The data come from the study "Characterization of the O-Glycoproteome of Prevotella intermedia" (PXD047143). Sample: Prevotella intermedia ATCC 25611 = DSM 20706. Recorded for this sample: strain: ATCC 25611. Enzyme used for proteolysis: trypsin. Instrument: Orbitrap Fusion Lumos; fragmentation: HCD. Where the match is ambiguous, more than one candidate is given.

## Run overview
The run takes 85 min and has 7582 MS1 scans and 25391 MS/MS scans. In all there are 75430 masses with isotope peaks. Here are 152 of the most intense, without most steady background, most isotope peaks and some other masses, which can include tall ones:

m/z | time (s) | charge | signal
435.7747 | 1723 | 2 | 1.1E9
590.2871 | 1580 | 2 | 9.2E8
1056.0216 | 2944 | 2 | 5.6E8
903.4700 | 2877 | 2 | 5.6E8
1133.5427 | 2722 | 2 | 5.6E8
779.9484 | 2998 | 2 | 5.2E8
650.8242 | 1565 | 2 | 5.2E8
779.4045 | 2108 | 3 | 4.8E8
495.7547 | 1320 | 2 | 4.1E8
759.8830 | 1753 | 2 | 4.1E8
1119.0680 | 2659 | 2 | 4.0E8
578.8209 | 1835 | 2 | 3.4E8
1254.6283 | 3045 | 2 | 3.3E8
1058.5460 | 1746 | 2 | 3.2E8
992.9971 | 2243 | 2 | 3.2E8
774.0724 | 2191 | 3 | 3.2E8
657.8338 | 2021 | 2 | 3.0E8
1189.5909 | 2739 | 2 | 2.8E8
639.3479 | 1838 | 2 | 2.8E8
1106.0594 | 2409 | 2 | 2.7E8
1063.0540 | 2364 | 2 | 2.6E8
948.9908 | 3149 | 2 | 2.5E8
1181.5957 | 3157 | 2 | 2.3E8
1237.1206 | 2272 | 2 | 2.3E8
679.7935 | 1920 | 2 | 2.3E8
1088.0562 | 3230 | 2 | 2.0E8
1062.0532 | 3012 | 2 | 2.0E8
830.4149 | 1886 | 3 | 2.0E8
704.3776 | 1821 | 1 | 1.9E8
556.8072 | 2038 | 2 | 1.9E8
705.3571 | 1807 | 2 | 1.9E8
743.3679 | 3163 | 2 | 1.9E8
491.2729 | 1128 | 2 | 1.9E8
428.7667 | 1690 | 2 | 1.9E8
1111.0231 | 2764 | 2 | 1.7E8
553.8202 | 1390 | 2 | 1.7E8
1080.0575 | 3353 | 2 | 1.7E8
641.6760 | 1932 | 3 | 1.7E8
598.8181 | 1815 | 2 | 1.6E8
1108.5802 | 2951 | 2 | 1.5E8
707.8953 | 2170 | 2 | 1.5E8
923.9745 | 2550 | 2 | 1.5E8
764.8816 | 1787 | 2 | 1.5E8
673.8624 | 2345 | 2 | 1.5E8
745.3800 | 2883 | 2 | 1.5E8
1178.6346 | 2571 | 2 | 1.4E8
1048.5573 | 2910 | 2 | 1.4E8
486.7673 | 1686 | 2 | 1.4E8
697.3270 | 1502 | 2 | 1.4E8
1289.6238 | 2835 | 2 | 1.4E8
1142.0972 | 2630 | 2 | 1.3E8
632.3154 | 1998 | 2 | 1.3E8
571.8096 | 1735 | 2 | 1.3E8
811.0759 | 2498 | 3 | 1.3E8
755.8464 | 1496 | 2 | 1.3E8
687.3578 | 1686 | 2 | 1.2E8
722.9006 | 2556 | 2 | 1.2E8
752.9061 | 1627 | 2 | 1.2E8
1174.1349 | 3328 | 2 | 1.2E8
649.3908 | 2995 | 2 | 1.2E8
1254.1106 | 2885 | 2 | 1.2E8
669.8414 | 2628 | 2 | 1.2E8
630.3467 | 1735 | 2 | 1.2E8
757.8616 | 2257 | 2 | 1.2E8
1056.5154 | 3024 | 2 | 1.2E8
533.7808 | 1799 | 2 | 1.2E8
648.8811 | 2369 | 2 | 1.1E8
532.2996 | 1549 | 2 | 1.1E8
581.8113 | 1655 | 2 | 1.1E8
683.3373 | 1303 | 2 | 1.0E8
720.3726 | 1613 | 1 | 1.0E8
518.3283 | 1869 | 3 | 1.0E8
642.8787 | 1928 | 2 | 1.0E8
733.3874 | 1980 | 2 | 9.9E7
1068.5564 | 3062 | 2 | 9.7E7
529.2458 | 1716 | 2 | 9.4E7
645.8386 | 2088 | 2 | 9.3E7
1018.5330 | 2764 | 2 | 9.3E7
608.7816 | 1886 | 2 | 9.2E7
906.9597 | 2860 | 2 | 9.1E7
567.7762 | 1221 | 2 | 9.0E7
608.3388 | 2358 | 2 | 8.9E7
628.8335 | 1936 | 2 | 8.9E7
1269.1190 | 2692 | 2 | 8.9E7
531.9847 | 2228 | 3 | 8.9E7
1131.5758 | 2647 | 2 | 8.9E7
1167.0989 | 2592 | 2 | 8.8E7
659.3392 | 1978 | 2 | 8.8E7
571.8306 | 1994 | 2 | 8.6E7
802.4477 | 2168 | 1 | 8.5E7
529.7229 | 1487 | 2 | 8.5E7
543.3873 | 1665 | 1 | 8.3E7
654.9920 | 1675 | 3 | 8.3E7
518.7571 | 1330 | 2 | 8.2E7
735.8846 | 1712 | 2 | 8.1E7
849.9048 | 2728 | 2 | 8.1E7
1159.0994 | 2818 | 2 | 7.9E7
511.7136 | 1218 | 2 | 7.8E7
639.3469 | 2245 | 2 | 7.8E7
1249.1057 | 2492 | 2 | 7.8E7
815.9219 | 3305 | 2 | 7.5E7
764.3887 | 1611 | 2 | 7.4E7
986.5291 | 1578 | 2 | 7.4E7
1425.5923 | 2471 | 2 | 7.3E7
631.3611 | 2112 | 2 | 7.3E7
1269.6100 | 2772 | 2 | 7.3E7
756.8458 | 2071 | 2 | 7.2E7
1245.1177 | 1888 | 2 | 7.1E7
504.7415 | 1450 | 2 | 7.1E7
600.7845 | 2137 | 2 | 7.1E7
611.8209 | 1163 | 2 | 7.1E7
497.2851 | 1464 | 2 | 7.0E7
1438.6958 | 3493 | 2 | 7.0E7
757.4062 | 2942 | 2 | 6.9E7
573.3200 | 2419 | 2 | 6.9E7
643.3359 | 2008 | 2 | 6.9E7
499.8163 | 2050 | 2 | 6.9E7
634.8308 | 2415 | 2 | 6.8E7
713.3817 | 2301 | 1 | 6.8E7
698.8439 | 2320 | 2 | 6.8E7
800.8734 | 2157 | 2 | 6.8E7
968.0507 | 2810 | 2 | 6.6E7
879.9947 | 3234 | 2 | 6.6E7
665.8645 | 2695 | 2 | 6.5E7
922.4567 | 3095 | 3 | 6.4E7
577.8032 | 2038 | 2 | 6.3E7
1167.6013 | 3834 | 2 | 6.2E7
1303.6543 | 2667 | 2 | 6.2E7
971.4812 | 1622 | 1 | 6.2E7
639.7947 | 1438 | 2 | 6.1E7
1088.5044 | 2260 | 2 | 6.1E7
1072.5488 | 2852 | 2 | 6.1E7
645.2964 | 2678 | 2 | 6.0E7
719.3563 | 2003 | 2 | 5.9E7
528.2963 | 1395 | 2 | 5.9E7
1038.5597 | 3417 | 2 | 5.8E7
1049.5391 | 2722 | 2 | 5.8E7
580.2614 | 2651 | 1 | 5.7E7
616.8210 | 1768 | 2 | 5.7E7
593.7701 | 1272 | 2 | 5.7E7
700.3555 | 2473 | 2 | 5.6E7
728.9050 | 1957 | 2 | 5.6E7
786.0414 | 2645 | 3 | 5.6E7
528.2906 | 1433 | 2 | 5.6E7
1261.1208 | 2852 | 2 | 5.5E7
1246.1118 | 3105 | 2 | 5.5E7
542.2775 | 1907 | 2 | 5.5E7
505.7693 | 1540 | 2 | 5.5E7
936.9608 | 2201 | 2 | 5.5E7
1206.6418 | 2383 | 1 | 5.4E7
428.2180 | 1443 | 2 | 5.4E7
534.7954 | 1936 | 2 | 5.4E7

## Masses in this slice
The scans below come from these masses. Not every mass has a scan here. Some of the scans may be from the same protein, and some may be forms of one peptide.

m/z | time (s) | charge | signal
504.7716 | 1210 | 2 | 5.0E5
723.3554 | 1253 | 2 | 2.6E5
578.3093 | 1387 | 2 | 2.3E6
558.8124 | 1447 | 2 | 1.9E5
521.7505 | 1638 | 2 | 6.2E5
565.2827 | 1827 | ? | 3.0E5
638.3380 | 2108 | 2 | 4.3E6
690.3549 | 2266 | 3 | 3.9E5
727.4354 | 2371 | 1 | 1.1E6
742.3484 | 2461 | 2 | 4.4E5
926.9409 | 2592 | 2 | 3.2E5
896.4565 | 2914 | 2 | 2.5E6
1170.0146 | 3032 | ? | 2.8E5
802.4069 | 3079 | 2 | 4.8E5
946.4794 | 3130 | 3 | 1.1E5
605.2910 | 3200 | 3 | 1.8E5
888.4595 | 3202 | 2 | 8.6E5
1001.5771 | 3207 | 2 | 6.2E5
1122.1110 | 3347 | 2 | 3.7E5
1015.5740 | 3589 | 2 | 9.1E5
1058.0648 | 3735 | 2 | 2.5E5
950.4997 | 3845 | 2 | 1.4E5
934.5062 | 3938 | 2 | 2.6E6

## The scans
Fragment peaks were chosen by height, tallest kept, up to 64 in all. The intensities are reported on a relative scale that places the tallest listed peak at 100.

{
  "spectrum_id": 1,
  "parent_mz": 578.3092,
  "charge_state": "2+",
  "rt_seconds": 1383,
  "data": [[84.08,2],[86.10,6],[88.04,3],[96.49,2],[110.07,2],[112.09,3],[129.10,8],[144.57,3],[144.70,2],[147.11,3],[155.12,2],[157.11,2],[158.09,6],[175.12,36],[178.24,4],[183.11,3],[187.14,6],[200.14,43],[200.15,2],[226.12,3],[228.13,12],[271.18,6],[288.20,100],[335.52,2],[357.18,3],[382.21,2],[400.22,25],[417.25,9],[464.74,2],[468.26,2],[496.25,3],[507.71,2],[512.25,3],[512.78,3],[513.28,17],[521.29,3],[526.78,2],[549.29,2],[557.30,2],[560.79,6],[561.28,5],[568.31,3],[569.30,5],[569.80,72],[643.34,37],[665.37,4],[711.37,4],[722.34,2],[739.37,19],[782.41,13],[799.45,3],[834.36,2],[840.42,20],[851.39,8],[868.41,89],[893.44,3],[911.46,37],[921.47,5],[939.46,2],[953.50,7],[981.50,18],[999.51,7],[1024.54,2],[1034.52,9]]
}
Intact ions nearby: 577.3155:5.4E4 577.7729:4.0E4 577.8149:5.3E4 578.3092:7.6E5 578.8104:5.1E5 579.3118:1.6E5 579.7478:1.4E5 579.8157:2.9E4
Ranked matches:
* NIERPEELR: 0.99
Matched peaks:
175.12  y1
288.20  y2
417.25  y3
643.34  y5
799.45  y6
400.22  y6²⁺
464.74  y7²⁺
521.29  y8²⁺
228.13  b2
357.18  b3
513.28  b4
739.37  b6
868.41  b7
981.50  b8
157.11  y1-H2O
158.09  y1-NH3
271.18  y2-NH3
782.41  y6-NH3
911.46  y7-NH3
1024.54  y8-NH3
512.78  y8-NH3²⁺
496.25  b4-NH3
722.34  b6-NH3
851.39  b7-NH3
200.14  a2
711.37  a6
840.42  a7
953.50  a8
569.30  p-H2O²⁺
569.80  p-NH3²⁺
512.25  int ERPE
86.10  imm. L/I
112.09  imm. R-NH3

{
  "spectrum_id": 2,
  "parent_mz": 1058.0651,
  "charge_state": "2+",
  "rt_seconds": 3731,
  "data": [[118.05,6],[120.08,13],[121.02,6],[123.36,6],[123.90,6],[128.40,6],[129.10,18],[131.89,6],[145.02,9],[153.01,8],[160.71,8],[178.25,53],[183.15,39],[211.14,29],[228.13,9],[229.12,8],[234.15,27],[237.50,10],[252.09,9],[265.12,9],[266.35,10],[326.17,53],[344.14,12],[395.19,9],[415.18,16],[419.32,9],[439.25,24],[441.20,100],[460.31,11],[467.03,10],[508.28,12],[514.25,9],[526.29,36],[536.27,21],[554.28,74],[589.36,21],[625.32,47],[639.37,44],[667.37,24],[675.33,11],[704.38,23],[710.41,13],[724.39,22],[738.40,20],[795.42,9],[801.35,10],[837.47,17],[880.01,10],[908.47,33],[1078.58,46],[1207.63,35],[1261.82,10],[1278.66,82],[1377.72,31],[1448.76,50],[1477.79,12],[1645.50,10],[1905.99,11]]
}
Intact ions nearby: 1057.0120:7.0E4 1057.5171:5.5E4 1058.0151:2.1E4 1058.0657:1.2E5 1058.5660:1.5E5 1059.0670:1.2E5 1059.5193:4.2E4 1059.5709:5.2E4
Ranked matches:
* LPLDDIAVAEGLGFDELLSK: 0.98
Matched peaks:
234.15  y2
460.31  y4
589.36  y5
704.38  y6
908.47  y8
1078.58  y10
1207.63  y11
1278.66  y12
1377.72  y13
1448.76  y14
211.14  b2
439.25  b4
554.28  b5
667.37  b6
738.40  b7
837.47  b8
129.10  y1-H2O
536.27  b5-H2O
183.15  a2
526.29  a5
639.37  a6
710.41  a7
228.13  int GLG
229.12  int LD
326.17  int PLD
344.14  int LDD
415.18  int DDIA
441.20  int PLDD
625.32  int PLDDIA
120.08  imm. F

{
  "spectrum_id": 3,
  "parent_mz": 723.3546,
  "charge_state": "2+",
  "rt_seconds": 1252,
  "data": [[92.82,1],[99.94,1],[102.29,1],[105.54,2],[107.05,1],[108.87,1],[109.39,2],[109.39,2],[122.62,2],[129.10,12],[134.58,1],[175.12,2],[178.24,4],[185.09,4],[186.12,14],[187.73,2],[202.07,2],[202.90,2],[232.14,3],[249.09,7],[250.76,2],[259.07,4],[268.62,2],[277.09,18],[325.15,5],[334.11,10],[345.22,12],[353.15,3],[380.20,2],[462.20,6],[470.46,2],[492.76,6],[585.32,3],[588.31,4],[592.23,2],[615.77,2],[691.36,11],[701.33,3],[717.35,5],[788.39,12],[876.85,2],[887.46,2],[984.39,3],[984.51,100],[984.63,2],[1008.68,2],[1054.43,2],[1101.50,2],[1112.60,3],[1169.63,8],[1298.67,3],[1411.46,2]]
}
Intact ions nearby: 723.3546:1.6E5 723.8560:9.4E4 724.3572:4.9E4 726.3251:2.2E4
Ranked matches:
* M[+15.9949]EGKPVAEQDIGR: 0.99
Matched peaks:
175.12  y1
232.14  y2
345.22  y3
588.31  y5
717.35  y6
788.39  y7
887.46  y8
984.51  y9
492.76  y9²⁺
1112.60  y10
1169.63  y11
585.32  y11²⁺
1298.67  y12
277.09  b2
334.11  b3
462.20  b4
1101.50  b10
259.07  b2-H2O
249.09  a2
691.36  p-CH4SO²⁺
186.12  int GK

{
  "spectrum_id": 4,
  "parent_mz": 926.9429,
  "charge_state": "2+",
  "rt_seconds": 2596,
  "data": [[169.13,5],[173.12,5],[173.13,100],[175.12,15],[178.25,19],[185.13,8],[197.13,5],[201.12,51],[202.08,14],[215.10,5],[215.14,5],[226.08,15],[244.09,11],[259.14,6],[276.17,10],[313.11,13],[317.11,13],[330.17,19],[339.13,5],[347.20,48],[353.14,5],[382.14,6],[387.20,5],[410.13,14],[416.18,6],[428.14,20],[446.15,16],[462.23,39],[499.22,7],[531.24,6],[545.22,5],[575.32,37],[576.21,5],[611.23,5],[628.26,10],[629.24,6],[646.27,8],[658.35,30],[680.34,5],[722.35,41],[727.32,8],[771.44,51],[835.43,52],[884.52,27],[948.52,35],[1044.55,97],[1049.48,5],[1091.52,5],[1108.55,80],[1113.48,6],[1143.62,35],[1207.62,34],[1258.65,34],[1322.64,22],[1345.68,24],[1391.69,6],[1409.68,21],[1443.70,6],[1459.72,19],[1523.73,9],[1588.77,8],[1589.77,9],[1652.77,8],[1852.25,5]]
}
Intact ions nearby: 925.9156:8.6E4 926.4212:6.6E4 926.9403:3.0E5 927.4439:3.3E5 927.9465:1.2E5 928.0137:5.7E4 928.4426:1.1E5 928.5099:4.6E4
Ranked matches:
* SIENSDVC[+57.0215]ILM[+15.9949]IDATR: 0.99
Matched peaks:
175.12  y1
276.17  y2
347.20  y3
462.23  y4
575.32  y5
722.35  y6
835.43  y7
948.52  y8
1108.55  y9
1207.62  y10
1322.64  y11
1409.68  y12
1523.73  y13
1652.77  y14
201.12  b2
330.17  b3
531.24  b5
646.27  b6
259.14  y2-NH3
658.35  y6-CH4SO
771.44  y7-CH4SO
884.52  y8-CH4SO
1044.55  y9-CH4SO
1091.52  y9-NH3
1143.62  y10-CH4SO
1258.65  y11-CH4SO
1345.68  y12-CH4SO
1459.72  y13-CH4SO
1588.77  y14-CH4SO
628.26  b6-H2O
629.24  b6-NH3
727.32  b7-H2O
173.13  a2
202.08  int NS
215.10  int DV
226.08  int EN-H2O
244.09  int EN
317.11  int NSD
387.20  int C[+57.0215]IL
416.18  int NSDV
446.15  int ENSD
1589.77  y14-CH4SO iso1

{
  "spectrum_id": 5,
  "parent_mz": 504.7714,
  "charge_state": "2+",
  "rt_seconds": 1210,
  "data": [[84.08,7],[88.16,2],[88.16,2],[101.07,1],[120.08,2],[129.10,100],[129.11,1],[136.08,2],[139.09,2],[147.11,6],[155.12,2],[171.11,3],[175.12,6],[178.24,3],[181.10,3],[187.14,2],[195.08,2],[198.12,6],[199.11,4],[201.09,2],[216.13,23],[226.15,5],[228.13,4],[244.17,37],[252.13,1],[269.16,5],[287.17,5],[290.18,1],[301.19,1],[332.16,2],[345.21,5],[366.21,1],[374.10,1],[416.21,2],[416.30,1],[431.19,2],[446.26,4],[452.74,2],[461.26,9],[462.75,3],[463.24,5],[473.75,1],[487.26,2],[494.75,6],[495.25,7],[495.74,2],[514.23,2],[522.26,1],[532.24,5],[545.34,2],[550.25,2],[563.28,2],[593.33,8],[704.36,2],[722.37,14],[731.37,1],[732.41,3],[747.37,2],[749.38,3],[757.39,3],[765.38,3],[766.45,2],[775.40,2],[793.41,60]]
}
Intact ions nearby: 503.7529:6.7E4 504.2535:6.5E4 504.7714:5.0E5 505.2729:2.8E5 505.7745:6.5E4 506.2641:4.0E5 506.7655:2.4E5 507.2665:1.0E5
Ranked matches:
* SKAEFTTPK: 0.99
Matched peaks:
147.11  y1
244.17  y2
345.21  y3
446.26  y4
593.33  y5
722.37  y6
793.41  y7
461.26  y8²⁺
216.13  b2
287.17  b3
416.21  b4
563.28  b5
765.38  b7
129.10  y1-H2O
226.15  y2-H2O
704.36  y6-H2O
775.40  y7-H2O
452.74  y8-NH3²⁺
198.12  b2-H2O
199.11  b2-NH3
269.16  b3-H2O
747.37  b7-H2O
201.09  int AE
84.08  imm. K-NH3
120.08  imm. F

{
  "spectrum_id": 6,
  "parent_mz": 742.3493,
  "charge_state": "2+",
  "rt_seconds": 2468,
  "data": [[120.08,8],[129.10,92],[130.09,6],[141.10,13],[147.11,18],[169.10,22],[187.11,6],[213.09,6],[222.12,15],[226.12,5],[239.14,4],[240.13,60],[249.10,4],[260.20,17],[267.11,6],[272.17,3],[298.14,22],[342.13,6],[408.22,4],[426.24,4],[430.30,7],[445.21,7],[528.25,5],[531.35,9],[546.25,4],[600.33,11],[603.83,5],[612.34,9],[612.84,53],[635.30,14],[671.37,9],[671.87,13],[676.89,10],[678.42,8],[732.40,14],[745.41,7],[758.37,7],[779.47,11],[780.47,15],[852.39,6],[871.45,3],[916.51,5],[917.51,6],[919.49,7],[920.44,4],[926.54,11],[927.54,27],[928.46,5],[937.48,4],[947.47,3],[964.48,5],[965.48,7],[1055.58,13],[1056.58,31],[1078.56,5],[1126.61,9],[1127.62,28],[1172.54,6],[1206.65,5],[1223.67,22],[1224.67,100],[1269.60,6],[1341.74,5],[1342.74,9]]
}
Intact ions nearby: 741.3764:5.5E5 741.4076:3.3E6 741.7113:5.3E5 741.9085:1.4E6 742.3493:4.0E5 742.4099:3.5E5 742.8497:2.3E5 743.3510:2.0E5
Ranked matches:
* DVPDEGLEDEIPR: 0.90
Matched peaks:
272.17  y2
758.37  y6
871.45  y7
928.46  y8
1172.54  y10
1269.60  y11
635.30  y11²⁺
187.11  a2
Further peaks fit a co-eluting peptide: EKPAEFTFTGLLK [z=2] - y1 147.11, y2 260.20, b4 426.24, y4 430.30, y5 531.35, y6 678.42, y7 779.47, y8 926.54, y9 1055.58, y10 1126.61, y11 1223.67

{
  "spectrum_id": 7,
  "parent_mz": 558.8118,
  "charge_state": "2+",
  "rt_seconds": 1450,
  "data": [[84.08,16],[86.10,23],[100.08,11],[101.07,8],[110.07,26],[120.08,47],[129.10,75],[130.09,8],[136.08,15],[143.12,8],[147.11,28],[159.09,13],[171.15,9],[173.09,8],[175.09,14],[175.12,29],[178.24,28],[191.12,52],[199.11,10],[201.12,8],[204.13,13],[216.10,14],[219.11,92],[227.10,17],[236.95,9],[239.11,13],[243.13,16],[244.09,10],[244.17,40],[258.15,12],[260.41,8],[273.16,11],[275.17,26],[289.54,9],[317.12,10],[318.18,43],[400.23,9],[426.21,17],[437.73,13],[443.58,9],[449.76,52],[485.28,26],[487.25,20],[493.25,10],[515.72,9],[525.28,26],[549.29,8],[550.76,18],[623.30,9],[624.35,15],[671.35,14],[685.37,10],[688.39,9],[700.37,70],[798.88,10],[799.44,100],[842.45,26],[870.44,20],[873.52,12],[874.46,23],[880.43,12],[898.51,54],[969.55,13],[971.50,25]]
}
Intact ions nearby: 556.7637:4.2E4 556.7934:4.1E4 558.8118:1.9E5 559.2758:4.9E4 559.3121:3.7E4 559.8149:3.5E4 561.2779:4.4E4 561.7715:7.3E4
Ranked matches:
* FAVVGRPN[+0.9840]AGK: 0.98
Matched peaks:
147.11  y1
204.13  y2
275.17  y3
487.25  y5
700.37  y7
799.44  y8
400.23  y8²⁺
898.51  y9
449.76  y9²⁺
969.55  y10
485.28  y10²⁺
219.11  b2
318.18  b3
842.45  b8
129.10  y1-H2O
130.09  y1-NH3
258.15  y3-NH3
191.12  a2
244.09  int N[+0.9840]AG
426.21  int GRPN[+0.9840]
84.08  imm. K-NH3
120.08  imm. F

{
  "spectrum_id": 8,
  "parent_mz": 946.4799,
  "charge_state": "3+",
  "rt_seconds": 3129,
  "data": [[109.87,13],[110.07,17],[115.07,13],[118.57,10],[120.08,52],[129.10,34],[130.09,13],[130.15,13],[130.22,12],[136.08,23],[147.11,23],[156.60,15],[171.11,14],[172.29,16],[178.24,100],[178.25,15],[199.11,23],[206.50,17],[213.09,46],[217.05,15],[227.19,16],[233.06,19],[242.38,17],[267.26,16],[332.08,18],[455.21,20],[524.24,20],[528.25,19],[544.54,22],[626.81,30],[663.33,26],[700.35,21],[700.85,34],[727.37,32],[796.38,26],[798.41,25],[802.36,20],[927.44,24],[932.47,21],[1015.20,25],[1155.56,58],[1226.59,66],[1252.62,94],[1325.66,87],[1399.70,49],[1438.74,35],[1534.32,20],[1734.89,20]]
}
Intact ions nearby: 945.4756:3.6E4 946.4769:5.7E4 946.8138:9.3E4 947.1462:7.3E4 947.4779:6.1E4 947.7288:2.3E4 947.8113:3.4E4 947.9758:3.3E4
Ranked matches:
* KIDSPIEGEADAVIFPDIEAGNVFYK: 0.90
Matched peaks:
147.11  y1
727.37  y6
798.41  y7
927.44  y8
1252.62  y11
626.81  y11²⁺
1399.70  y12
700.35  y12²⁺
1155.56  b11
1226.59  b12
1325.66  b13
663.33  b13²⁺
1438.74  b14
129.10  y1-H2O
130.09  y1-NH3
171.11  int AV
213.09  int PD
455.21  int PDIE
120.08  imm. F
136.08  imm. Y
700.85  y12²⁺ iso1

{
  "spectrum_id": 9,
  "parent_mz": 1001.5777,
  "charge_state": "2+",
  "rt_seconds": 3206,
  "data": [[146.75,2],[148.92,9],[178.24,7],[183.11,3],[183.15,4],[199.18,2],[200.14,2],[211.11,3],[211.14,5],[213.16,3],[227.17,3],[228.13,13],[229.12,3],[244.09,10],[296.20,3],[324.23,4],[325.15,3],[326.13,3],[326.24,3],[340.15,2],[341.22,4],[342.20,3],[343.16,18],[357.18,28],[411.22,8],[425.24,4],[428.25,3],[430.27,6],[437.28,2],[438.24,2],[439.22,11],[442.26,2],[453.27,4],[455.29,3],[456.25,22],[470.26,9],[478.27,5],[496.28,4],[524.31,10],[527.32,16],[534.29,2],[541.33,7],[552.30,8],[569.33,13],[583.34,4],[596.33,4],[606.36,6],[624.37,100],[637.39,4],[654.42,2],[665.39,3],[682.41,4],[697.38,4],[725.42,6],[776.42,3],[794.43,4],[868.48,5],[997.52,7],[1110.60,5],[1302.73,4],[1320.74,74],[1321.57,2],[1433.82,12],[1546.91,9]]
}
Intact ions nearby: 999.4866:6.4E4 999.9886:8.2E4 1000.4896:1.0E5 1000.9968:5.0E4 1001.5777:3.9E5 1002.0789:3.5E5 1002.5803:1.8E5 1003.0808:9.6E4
Ranked matches:
* LNEVLLPIIEE[+14.0157]TPPPSVK: 0.85
* something else: 0.15
Matched peaks:
430.27  y4
527.32  y5
624.37  y6
725.42  y7
868.48  y8
997.52  y9
1110.60  y10
1320.74  y12
1433.82  y13
1546.91  y14
228.13  b2
357.18  b3
456.25  b4
569.33  b5
682.41  b6
606.36  y6-H2O
1302.73  y12-H2O
211.11  b2-NH3
340.15  b3-NH3
438.24  b4-H2O
439.22  b4-NH3
552.30  b5-NH3
665.39  b6-NH3
200.14  a2
428.25  a4
541.33  a5
654.42  a6
183.15  int LP-CO
199.18  int LL-CO
211.14  int LP
213.16  int VL
227.17  int LL
229.12  int EV
244.09  int NE
324.23  int LLP
325.15  int NEV-H2O
326.24  int VLL
342.20  int EVL
343.16  int NEV
453.27  int PIIE
455.29  int EVLL
478.27  int PPPSV
596.33  int PIIEE[+14.0157]
697.38  int PIIEE[+14.0157]T

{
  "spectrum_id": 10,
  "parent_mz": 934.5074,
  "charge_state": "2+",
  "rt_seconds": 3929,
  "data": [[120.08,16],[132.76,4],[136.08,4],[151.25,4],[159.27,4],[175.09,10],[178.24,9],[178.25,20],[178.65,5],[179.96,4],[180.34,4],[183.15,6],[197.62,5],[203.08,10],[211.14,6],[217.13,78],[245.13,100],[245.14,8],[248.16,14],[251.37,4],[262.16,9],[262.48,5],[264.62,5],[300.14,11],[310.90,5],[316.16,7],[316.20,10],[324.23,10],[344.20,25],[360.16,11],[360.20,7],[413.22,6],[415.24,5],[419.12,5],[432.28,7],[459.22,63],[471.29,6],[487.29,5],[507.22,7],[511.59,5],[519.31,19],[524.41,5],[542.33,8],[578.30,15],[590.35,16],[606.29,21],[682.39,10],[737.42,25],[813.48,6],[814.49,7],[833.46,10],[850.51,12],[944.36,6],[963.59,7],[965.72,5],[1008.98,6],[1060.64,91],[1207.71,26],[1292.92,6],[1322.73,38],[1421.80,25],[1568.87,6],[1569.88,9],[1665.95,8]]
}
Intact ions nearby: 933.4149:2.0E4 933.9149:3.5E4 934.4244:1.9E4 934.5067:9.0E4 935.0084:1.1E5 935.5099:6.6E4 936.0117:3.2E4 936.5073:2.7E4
Ranked matches:
* MAPFVDFPIIFASALTK: 0.99
Matched peaks:
248.16  y2
432.28  y4
519.31  y5
590.35  y6
737.42  y7
850.51  y8
963.59  y9
1060.64  y10
1207.71  y11
1322.73  y12
1421.80  y13
1568.87  y14
833.46  y15²⁺
203.08  b2
300.14  b3
175.09  a2
316.16  int APF
324.23  int PII
344.20  int PFV
360.16  int DFP
415.24  int APFV
459.22  int PFVD
471.29  int FPII
542.33  int PIIFA
606.29  int PFVDF
120.08  imm. F
1569.88  y14 iso1

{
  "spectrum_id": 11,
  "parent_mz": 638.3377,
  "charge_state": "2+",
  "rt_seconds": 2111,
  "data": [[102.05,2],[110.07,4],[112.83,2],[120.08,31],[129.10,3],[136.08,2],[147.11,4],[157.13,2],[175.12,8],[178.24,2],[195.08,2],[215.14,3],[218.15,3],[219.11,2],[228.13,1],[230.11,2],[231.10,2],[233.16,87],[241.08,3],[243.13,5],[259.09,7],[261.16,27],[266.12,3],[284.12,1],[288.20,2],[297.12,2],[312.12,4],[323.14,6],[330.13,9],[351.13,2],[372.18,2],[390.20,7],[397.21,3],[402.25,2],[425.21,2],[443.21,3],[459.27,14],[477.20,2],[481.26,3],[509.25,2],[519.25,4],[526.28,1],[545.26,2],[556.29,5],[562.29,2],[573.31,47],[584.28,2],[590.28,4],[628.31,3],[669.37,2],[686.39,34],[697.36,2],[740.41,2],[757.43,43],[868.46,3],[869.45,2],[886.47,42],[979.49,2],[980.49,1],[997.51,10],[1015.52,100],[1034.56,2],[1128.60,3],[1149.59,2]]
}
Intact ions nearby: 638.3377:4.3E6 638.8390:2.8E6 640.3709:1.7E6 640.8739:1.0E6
Ranked matches:
* FIEEAINQGVR: 0.98
Matched peaks:
175.12  y1
459.27  y4
573.31  y5
686.39  y6
757.43  y7
886.47  y8
1015.52  y9
1128.60  y10
261.16  b2
390.20  b3
519.25  b4
590.28  b5
556.29  y5-NH3
669.37  y6-NH3
740.41  y7-NH3
868.46  y8-H2O
869.45  y8-NH3
997.51  y9-H2O
233.16  a2
562.29  a5
215.14  int IE-CO
228.13  int IN
231.10  int EE-CO
241.08  int EE-H2O
243.13  int IE
259.09  int EE
312.12  int EEA-H2O
330.13  int EEA
372.18  int IEE
443.21  int IEEA
102.05  imm. E
120.08  imm. F

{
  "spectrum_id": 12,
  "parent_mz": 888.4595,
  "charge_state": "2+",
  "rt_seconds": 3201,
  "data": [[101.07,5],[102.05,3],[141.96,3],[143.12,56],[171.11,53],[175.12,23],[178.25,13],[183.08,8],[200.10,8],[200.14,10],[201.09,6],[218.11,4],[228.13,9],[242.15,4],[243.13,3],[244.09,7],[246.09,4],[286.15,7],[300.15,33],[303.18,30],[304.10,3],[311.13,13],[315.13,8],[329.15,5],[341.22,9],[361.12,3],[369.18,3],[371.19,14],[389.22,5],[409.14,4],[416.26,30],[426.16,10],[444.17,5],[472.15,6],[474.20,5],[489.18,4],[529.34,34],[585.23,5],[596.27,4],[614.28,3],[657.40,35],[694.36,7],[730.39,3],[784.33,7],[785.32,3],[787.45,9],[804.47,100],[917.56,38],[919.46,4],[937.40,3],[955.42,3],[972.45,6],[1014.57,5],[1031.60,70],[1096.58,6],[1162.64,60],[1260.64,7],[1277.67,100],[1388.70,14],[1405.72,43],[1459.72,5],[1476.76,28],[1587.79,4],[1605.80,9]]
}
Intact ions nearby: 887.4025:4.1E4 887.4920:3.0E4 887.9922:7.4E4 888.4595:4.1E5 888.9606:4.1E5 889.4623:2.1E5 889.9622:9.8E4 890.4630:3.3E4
Ranked matches:
* GIEAQDMNIFQLIQR: 0.99
Matched peaks:
175.12  y1
303.18  y2
416.26  y3
529.34  y4
657.40  y5
804.47  y6
917.56  y7
1031.60  y8
1162.64  y9
1277.67  y10
1405.72  y11
1476.76  y12
1605.80  y13
171.11  b2
300.15  b3
371.19  b4
614.28  b6
972.45  b9
286.15  y2-NH3
787.45  y6-NH3
1014.57  y8-NH3
1260.64  y10-NH3
1388.70  y11-NH3
694.36  y11-H2O²⁺
1459.72  y12-NH3
1587.79  y13-H2O
596.27  b6-H2O
955.42  b9-NH3
143.12  a2
183.08  int EA-H2O
200.10  int AQ
200.14  int NI-CO
201.09  int EA
228.13  int NI
242.15  int QL
243.13  int IE
244.09  int QD
246.09  int MN
311.13  int EAQ-H2O
315.13  int AQD
329.15  int EAQ
361.12  int DMN
389.22  int IFQ
444.17  int EAQD
474.20  int DMNI
489.18  int QDMN
101.07  imm. Q
102.05  imm. E

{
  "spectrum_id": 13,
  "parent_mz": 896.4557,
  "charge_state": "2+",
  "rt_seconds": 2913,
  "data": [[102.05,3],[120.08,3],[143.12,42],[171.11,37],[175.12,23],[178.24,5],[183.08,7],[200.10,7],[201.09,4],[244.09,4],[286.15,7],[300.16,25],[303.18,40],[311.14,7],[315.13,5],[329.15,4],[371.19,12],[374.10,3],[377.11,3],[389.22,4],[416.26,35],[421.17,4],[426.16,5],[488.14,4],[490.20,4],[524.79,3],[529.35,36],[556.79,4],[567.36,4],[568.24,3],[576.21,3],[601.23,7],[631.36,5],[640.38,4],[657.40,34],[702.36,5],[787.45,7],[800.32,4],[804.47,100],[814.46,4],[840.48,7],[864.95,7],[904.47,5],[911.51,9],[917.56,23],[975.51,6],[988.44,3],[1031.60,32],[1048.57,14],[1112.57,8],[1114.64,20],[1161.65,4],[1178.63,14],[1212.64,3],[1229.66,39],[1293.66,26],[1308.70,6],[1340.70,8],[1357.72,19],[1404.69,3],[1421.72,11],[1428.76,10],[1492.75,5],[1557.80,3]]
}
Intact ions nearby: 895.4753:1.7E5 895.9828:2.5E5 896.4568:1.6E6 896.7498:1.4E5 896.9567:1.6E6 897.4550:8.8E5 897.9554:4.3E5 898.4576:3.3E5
Relative to scan 12, the neutral mass is about 15.99 Da heavier. The peaks in common include that scan's y1, y2, y3, y4, y5, y6, y7 and y8. Moved by the same mass: scan 12's b9 to 988.44, y9 to 1178.63, y10 to 1293.66, y11 to 1421.72, y12 to 1492.75.
Ranked matches:
* GIEAQDM[+15.9949]NIFQLIQR: 0.99
Matched peaks:
175.12  y1
303.18  y2
416.26  y3
529.35  y4
657.40  y5
804.47  y6
917.56  y7
1031.60  y8
1178.63  y9
1293.66  y10
1421.72  y11
1492.75  y12
171.11  b2
300.16  b3
371.19  b4
988.44  b9
286.15  y2-NH3
640.38  y5-NH3
787.45  y6-NH3
1114.64  y9-CH4SO
1229.66  y10-CH4SO
1357.72  y11-CH4SO
1404.69  y11-NH3
702.36  y11-H2O²⁺
1428.76  y12-CH4SO
1557.80  y13-CH4SO
143.12  a2
183.08  int EA-H2O
200.10  int AQ
201.09  int EA
244.09  int QD
311.14  int EAQ-H2O
315.13  int AQD
329.15  int EAQ
377.11  int DM[+15.9949]N
389.22  int IFQ
490.20  int DM[+15.9949]NI
102.05  imm. E
120.08  imm. F

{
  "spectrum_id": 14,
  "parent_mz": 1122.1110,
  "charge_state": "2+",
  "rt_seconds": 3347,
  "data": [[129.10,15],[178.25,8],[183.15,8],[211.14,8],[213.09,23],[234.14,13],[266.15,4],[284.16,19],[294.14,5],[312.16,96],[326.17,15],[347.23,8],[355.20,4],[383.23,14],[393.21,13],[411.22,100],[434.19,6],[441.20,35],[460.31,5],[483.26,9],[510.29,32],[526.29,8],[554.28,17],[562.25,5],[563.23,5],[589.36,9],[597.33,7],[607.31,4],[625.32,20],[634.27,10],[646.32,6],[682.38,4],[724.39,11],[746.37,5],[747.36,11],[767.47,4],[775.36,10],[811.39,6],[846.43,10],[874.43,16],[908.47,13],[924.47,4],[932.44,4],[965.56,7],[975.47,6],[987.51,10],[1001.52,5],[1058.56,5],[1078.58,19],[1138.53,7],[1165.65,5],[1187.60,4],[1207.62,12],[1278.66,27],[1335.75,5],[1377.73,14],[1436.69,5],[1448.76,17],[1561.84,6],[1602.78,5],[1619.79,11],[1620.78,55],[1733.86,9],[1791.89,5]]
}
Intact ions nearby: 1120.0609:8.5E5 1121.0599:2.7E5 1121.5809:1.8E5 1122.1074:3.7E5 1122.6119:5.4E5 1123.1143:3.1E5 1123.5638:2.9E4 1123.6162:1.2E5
Relative to scan 2, this peptide measures about 128.09 Da heavier. Recurring here: scan 2's y4, y5, y8, y10, y11, y12, y13 and y14. Shifted by that mass: scan 2's b5 to 682.38 (b6 here), b8 to 965.56 (b9 here).
Ranked matches:
* KLPLDDIAVAEGLGFDELLSK: 0.99
Matched peaks:
234.14  y2
347.23  y3
460.31  y4
589.36  y5
908.47  y8
1078.58  y10
1207.62  y11
1278.66  y12
1377.73  y13
1448.76  y14
1561.84  y15
1791.89  y17
1001.52  y19²⁺
682.38  b6
965.56  b9
1165.65  b11
1335.75  b13
129.10  y1-H2O
510.29  b10-NH3²⁺
326.17  int PLD
441.20  int PLDD
554.28  int PLDDI
625.32  int PLDDIA

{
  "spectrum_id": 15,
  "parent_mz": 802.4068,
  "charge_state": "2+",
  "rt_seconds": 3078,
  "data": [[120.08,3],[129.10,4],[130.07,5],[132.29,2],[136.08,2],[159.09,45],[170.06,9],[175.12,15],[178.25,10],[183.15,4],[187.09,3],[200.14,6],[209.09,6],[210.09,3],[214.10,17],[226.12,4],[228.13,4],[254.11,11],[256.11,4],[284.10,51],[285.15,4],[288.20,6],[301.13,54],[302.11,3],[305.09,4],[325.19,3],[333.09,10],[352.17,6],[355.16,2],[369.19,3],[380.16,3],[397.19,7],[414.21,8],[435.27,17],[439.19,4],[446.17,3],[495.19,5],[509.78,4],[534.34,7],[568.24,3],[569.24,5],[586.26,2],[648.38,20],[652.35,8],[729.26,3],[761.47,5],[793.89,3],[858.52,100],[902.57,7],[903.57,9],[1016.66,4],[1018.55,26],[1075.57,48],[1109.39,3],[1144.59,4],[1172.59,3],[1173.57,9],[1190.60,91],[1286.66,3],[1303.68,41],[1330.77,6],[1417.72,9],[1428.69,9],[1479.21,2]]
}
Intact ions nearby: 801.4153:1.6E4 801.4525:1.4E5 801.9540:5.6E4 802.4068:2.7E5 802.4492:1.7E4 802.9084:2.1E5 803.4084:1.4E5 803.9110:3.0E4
Ranked matches:
* WNLN[+0.9840]GC[+57.0215]PINVFIR: 0.99
Matched peaks:
175.12  y1
288.20  y2
435.27  y3
534.34  y4
648.38  y5
761.47  y6
858.52  y7
1018.55  y8
509.78  y8²⁺
1075.57  y9
1190.60  y10
1303.68  y11
652.35  y11²⁺
1417.72  y12
301.13  b2
414.21  b3
586.26  b5
1173.57  y10-NH3
1286.66  y11-NH3
284.10  b2-NH3
397.19  b3-NH3
569.24  b5-NH3
729.26  b6-NH3
793.89  p-NH3²⁺
200.14  int NL-CO
228.13  int NL
325.19  int PIN
333.09  int N[+0.9840]GC[+57.0215]
446.17  int LN[+0.9840]GC[+57.0215]
120.08  imm. F
159.09  imm. W

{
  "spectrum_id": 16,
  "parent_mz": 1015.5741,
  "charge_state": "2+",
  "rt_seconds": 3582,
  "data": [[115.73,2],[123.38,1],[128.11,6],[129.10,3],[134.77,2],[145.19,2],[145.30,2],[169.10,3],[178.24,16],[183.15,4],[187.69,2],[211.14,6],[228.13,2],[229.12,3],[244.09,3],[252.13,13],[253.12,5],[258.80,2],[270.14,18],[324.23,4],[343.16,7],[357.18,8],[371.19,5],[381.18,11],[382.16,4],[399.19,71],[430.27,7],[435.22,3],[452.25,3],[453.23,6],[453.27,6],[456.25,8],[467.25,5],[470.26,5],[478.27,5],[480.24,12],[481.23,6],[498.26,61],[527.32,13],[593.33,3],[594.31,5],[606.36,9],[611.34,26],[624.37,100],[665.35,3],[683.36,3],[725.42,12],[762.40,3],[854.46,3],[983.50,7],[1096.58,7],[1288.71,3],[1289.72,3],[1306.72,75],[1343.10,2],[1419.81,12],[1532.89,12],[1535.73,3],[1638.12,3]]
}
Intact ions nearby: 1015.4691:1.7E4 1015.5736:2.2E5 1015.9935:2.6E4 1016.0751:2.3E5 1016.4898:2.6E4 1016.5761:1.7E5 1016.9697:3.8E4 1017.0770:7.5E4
Ranked matches:
* [+42.0106]-LNEVLLPIIEETPPPSVK: 0.30
* something else: 0.70
Matched peaks:
430.27  y4
527.32  y5
624.37  y6
725.42  y7
854.46  y8
983.50  y9
1096.58  y10
1306.72  y12
1419.81  y13
1532.89  y14
270.14  b2
399.19  b3
498.26  b4
611.34  b5
129.10  y1-H2O
606.36  y6-H2O
252.13  b2-H2O
253.12  b2-NH3
381.18  b3-H2O
382.16  b3-NH3
480.24  b4-H2O
481.23  b4-NH3
593.33  b5-H2O
594.31  b5-NH3
1288.71  b11-NH3
128.11  a1
371.19  a3
470.26  a4
183.15  int LP-CO
211.14  int LP
229.12  int EV
244.09  int NE
324.23  int LLP
343.16  int NEV
453.27  int PIIE
456.25  int NEVL
478.27  int PPPSV
683.36  int PIIEET
1289.72  b11-NH3 iso1

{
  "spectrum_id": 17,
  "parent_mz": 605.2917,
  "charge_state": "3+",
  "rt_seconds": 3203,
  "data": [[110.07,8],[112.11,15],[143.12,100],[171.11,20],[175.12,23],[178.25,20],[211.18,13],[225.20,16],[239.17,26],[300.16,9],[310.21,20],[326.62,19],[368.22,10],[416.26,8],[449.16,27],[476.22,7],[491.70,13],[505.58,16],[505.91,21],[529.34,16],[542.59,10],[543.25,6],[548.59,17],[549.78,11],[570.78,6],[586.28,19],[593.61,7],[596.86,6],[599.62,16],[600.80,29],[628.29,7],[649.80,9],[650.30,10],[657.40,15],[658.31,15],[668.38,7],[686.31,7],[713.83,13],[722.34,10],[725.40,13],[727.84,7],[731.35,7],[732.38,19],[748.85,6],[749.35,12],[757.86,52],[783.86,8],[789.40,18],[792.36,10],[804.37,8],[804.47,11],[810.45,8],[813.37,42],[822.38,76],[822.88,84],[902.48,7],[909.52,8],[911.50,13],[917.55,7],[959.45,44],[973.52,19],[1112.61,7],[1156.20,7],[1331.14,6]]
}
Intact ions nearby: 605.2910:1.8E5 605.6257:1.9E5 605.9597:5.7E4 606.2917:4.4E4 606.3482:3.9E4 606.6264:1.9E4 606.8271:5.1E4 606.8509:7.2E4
Against scan 12, the neutral mass is about 37.95 Da heavier. Recurring here: scan 12's b2, b3, y1, y3, y4, y5, y6 and y7.
Ranked matches:
* GIEAQDMNIFQLIQR plus a calcium ion in place of two protons (+37.947 Da), site not determined: 0.90
Matched peaks:
175.12  y1
416.26  y3
529.34  y4
657.40  y5
804.47  y6
917.55  y7
658.31  y10²⁺
722.34  y11²⁺
757.86  y12²⁺
505.58  y12³⁺
822.38  y13²⁺
548.59  y13³⁺
586.28  y14³⁺
171.11  b2
300.16  b3
649.80  y10-NH3²⁺
713.83  y11-NH3²⁺
748.85  y12-H2O²⁺
813.37  y13-H2O²⁺
143.12  a2
599.62  p-NH3³⁺
505.91  y12³⁺ iso1
650.30  y10-NH3²⁺ iso1
822.88  y13²⁺ iso1

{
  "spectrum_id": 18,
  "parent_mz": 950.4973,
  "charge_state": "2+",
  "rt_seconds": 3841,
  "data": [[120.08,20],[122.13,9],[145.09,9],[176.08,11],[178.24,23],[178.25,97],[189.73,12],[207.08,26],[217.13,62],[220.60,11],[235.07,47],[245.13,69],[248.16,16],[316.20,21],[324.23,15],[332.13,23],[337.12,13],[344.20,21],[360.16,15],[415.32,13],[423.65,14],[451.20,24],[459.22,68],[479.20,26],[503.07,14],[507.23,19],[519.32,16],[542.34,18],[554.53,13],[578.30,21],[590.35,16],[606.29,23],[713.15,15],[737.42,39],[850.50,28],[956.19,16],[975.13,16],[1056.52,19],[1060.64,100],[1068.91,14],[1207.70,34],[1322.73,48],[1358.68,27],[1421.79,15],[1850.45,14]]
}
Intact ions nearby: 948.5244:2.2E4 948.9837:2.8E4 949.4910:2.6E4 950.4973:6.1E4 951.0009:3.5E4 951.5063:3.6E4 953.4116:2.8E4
Against scan 10, this peptide measures about 31.98 Da heavier. Recurring here: that scan's y2, y5, y6, y7, y8, y10, y11 and y12.
Ranked matches:
* M[+31.9898]APFVDFPIIFASALTK: 0.85
* something else: 0.15
Matched peaks:
248.16  y2
519.32  y5
590.35  y6
737.42  y7
850.50  y8
1060.64  y10
1207.70  y11
1322.73  y12
235.07  b2
332.13  b3
479.20  b4
207.08  a2
451.20  a4
324.23  int PII
344.20  int PFV
360.16  int DFP
459.22  int PFVD
542.34  int PIIFA
606.29  int PFVDF
120.08  imm. F

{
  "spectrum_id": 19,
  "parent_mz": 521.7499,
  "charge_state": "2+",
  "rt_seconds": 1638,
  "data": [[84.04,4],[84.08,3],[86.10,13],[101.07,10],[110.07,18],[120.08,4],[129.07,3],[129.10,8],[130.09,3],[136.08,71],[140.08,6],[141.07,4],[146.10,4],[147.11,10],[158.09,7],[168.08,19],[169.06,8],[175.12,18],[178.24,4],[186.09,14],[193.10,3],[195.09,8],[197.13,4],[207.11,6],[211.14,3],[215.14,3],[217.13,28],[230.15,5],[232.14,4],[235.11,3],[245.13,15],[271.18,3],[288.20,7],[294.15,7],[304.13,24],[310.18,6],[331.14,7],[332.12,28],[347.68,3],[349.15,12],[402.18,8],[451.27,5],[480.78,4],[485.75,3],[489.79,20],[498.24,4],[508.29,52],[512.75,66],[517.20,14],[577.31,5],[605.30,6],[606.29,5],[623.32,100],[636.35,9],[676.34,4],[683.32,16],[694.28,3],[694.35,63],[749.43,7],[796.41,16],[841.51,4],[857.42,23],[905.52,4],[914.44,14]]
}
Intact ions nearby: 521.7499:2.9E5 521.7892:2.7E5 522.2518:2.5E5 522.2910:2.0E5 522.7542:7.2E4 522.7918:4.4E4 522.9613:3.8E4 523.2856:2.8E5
Ranked matches:
* QGYAN[+0.9840]GYLR: 0.99
Matched peaks:
175.12  y1
288.20  y2
451.27  y3
508.29  y4
623.32  y5
694.35  y6
347.68  y6²⁺
857.42  y7
914.44  y8
186.09  b2
349.15  b3
271.18  y2-NH3
606.29  y5-NH3
168.08  b2-H2O
169.06  b2-NH3
331.14  b3-H2O
332.12  b3-NH3
402.18  b4-H2O
517.20  b5-H2O
101.07  a1
158.09  a2
512.75  p-H2O²⁺
207.11  int YA-CO
235.11  int YA
84.04  imm. Q-NH3
86.10  imm. L/I
136.08  imm. Y

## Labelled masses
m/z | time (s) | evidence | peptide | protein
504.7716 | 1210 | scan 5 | SKAEFTTPK | Fibronectin type-III domain-containing protein (A0A2M8M8V0)
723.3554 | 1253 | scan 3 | M[+15.9949]EGKPVAEQDIGR | recQ
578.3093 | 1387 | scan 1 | NIERPEELR | recQ
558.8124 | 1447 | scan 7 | FAVVGRPN[+0.9840]AGK | der
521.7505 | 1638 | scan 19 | QGYAN[+0.9840]GYLR | Fumarate hydratase (A0A2G9ICQ6)
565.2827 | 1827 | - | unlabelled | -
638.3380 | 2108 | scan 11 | FIEEAINQGVR | Fumarate hydratase (A0A2G9ICQ6)
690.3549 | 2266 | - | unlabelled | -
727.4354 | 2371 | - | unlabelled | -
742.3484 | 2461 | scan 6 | DVPDEGLEDEIPR | der
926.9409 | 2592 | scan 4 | SIENSDVC[+57.0215]ILM[+15.9949]IDATR | der
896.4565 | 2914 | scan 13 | GIEAQDM[+15.9949]NIFQLIQR | der
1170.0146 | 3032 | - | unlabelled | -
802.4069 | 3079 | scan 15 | WNLN[+0.9840]GC[+57.0215]PINVFIR | der
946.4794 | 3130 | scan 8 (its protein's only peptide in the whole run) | KIDSPIEGEADAVIFPDIEAGNVFYK | Phosphate butyryltransferase (A0A2D3NBN0) (rests on one peptide)
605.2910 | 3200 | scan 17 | GIEAQDMNIFQLIQR and a calcium ion in place of two protons (+37.947 Da), position not fixed by the fragments | der
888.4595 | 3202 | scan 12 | GIEAQDMNIFQLIQR | der
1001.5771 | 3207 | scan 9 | LNEVLLPIIEE[+14.0157]TPPPSVK | der
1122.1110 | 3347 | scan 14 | KLPLDDIAVAEGLGFDELLSK | recQ
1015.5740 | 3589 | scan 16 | [+42.0106]-LNEVLLPIIEETPPPSVK (only a guess) | der, if the peptide is right
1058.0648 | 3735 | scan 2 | LPLDDIAVAEGLGFDELLSK | recQ
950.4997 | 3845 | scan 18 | M[+31.9898]APFVDFPIIFASALTK | der
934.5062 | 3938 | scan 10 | MAPFVDFPIIFASALTK | der

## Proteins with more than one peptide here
- Scans 1, 2, 3 and 14: 4 peptides of DNA helicase RecQ (recQ, A0A0S3ULC6). These scans cover residues 352-364, 608-616 and 637-657 of its 727 residues.
- Scans 4, 6, 7, 9, 10, 12, 13, 15, 17 and 18: 7 peptides of GTPase Der (der, A0A0S3ULG1). These scans cover residues 165-188, 254-284, 318-334, 360-377 and 423-435 of its 437 residues. Scan 16 may belong here too.
- Scans 11 and 19: 2 peptides of Fumarate hydratase (CTI18_09550, A0A2G9ICQ6). These scans cover residues 88-107 of its 280 residues.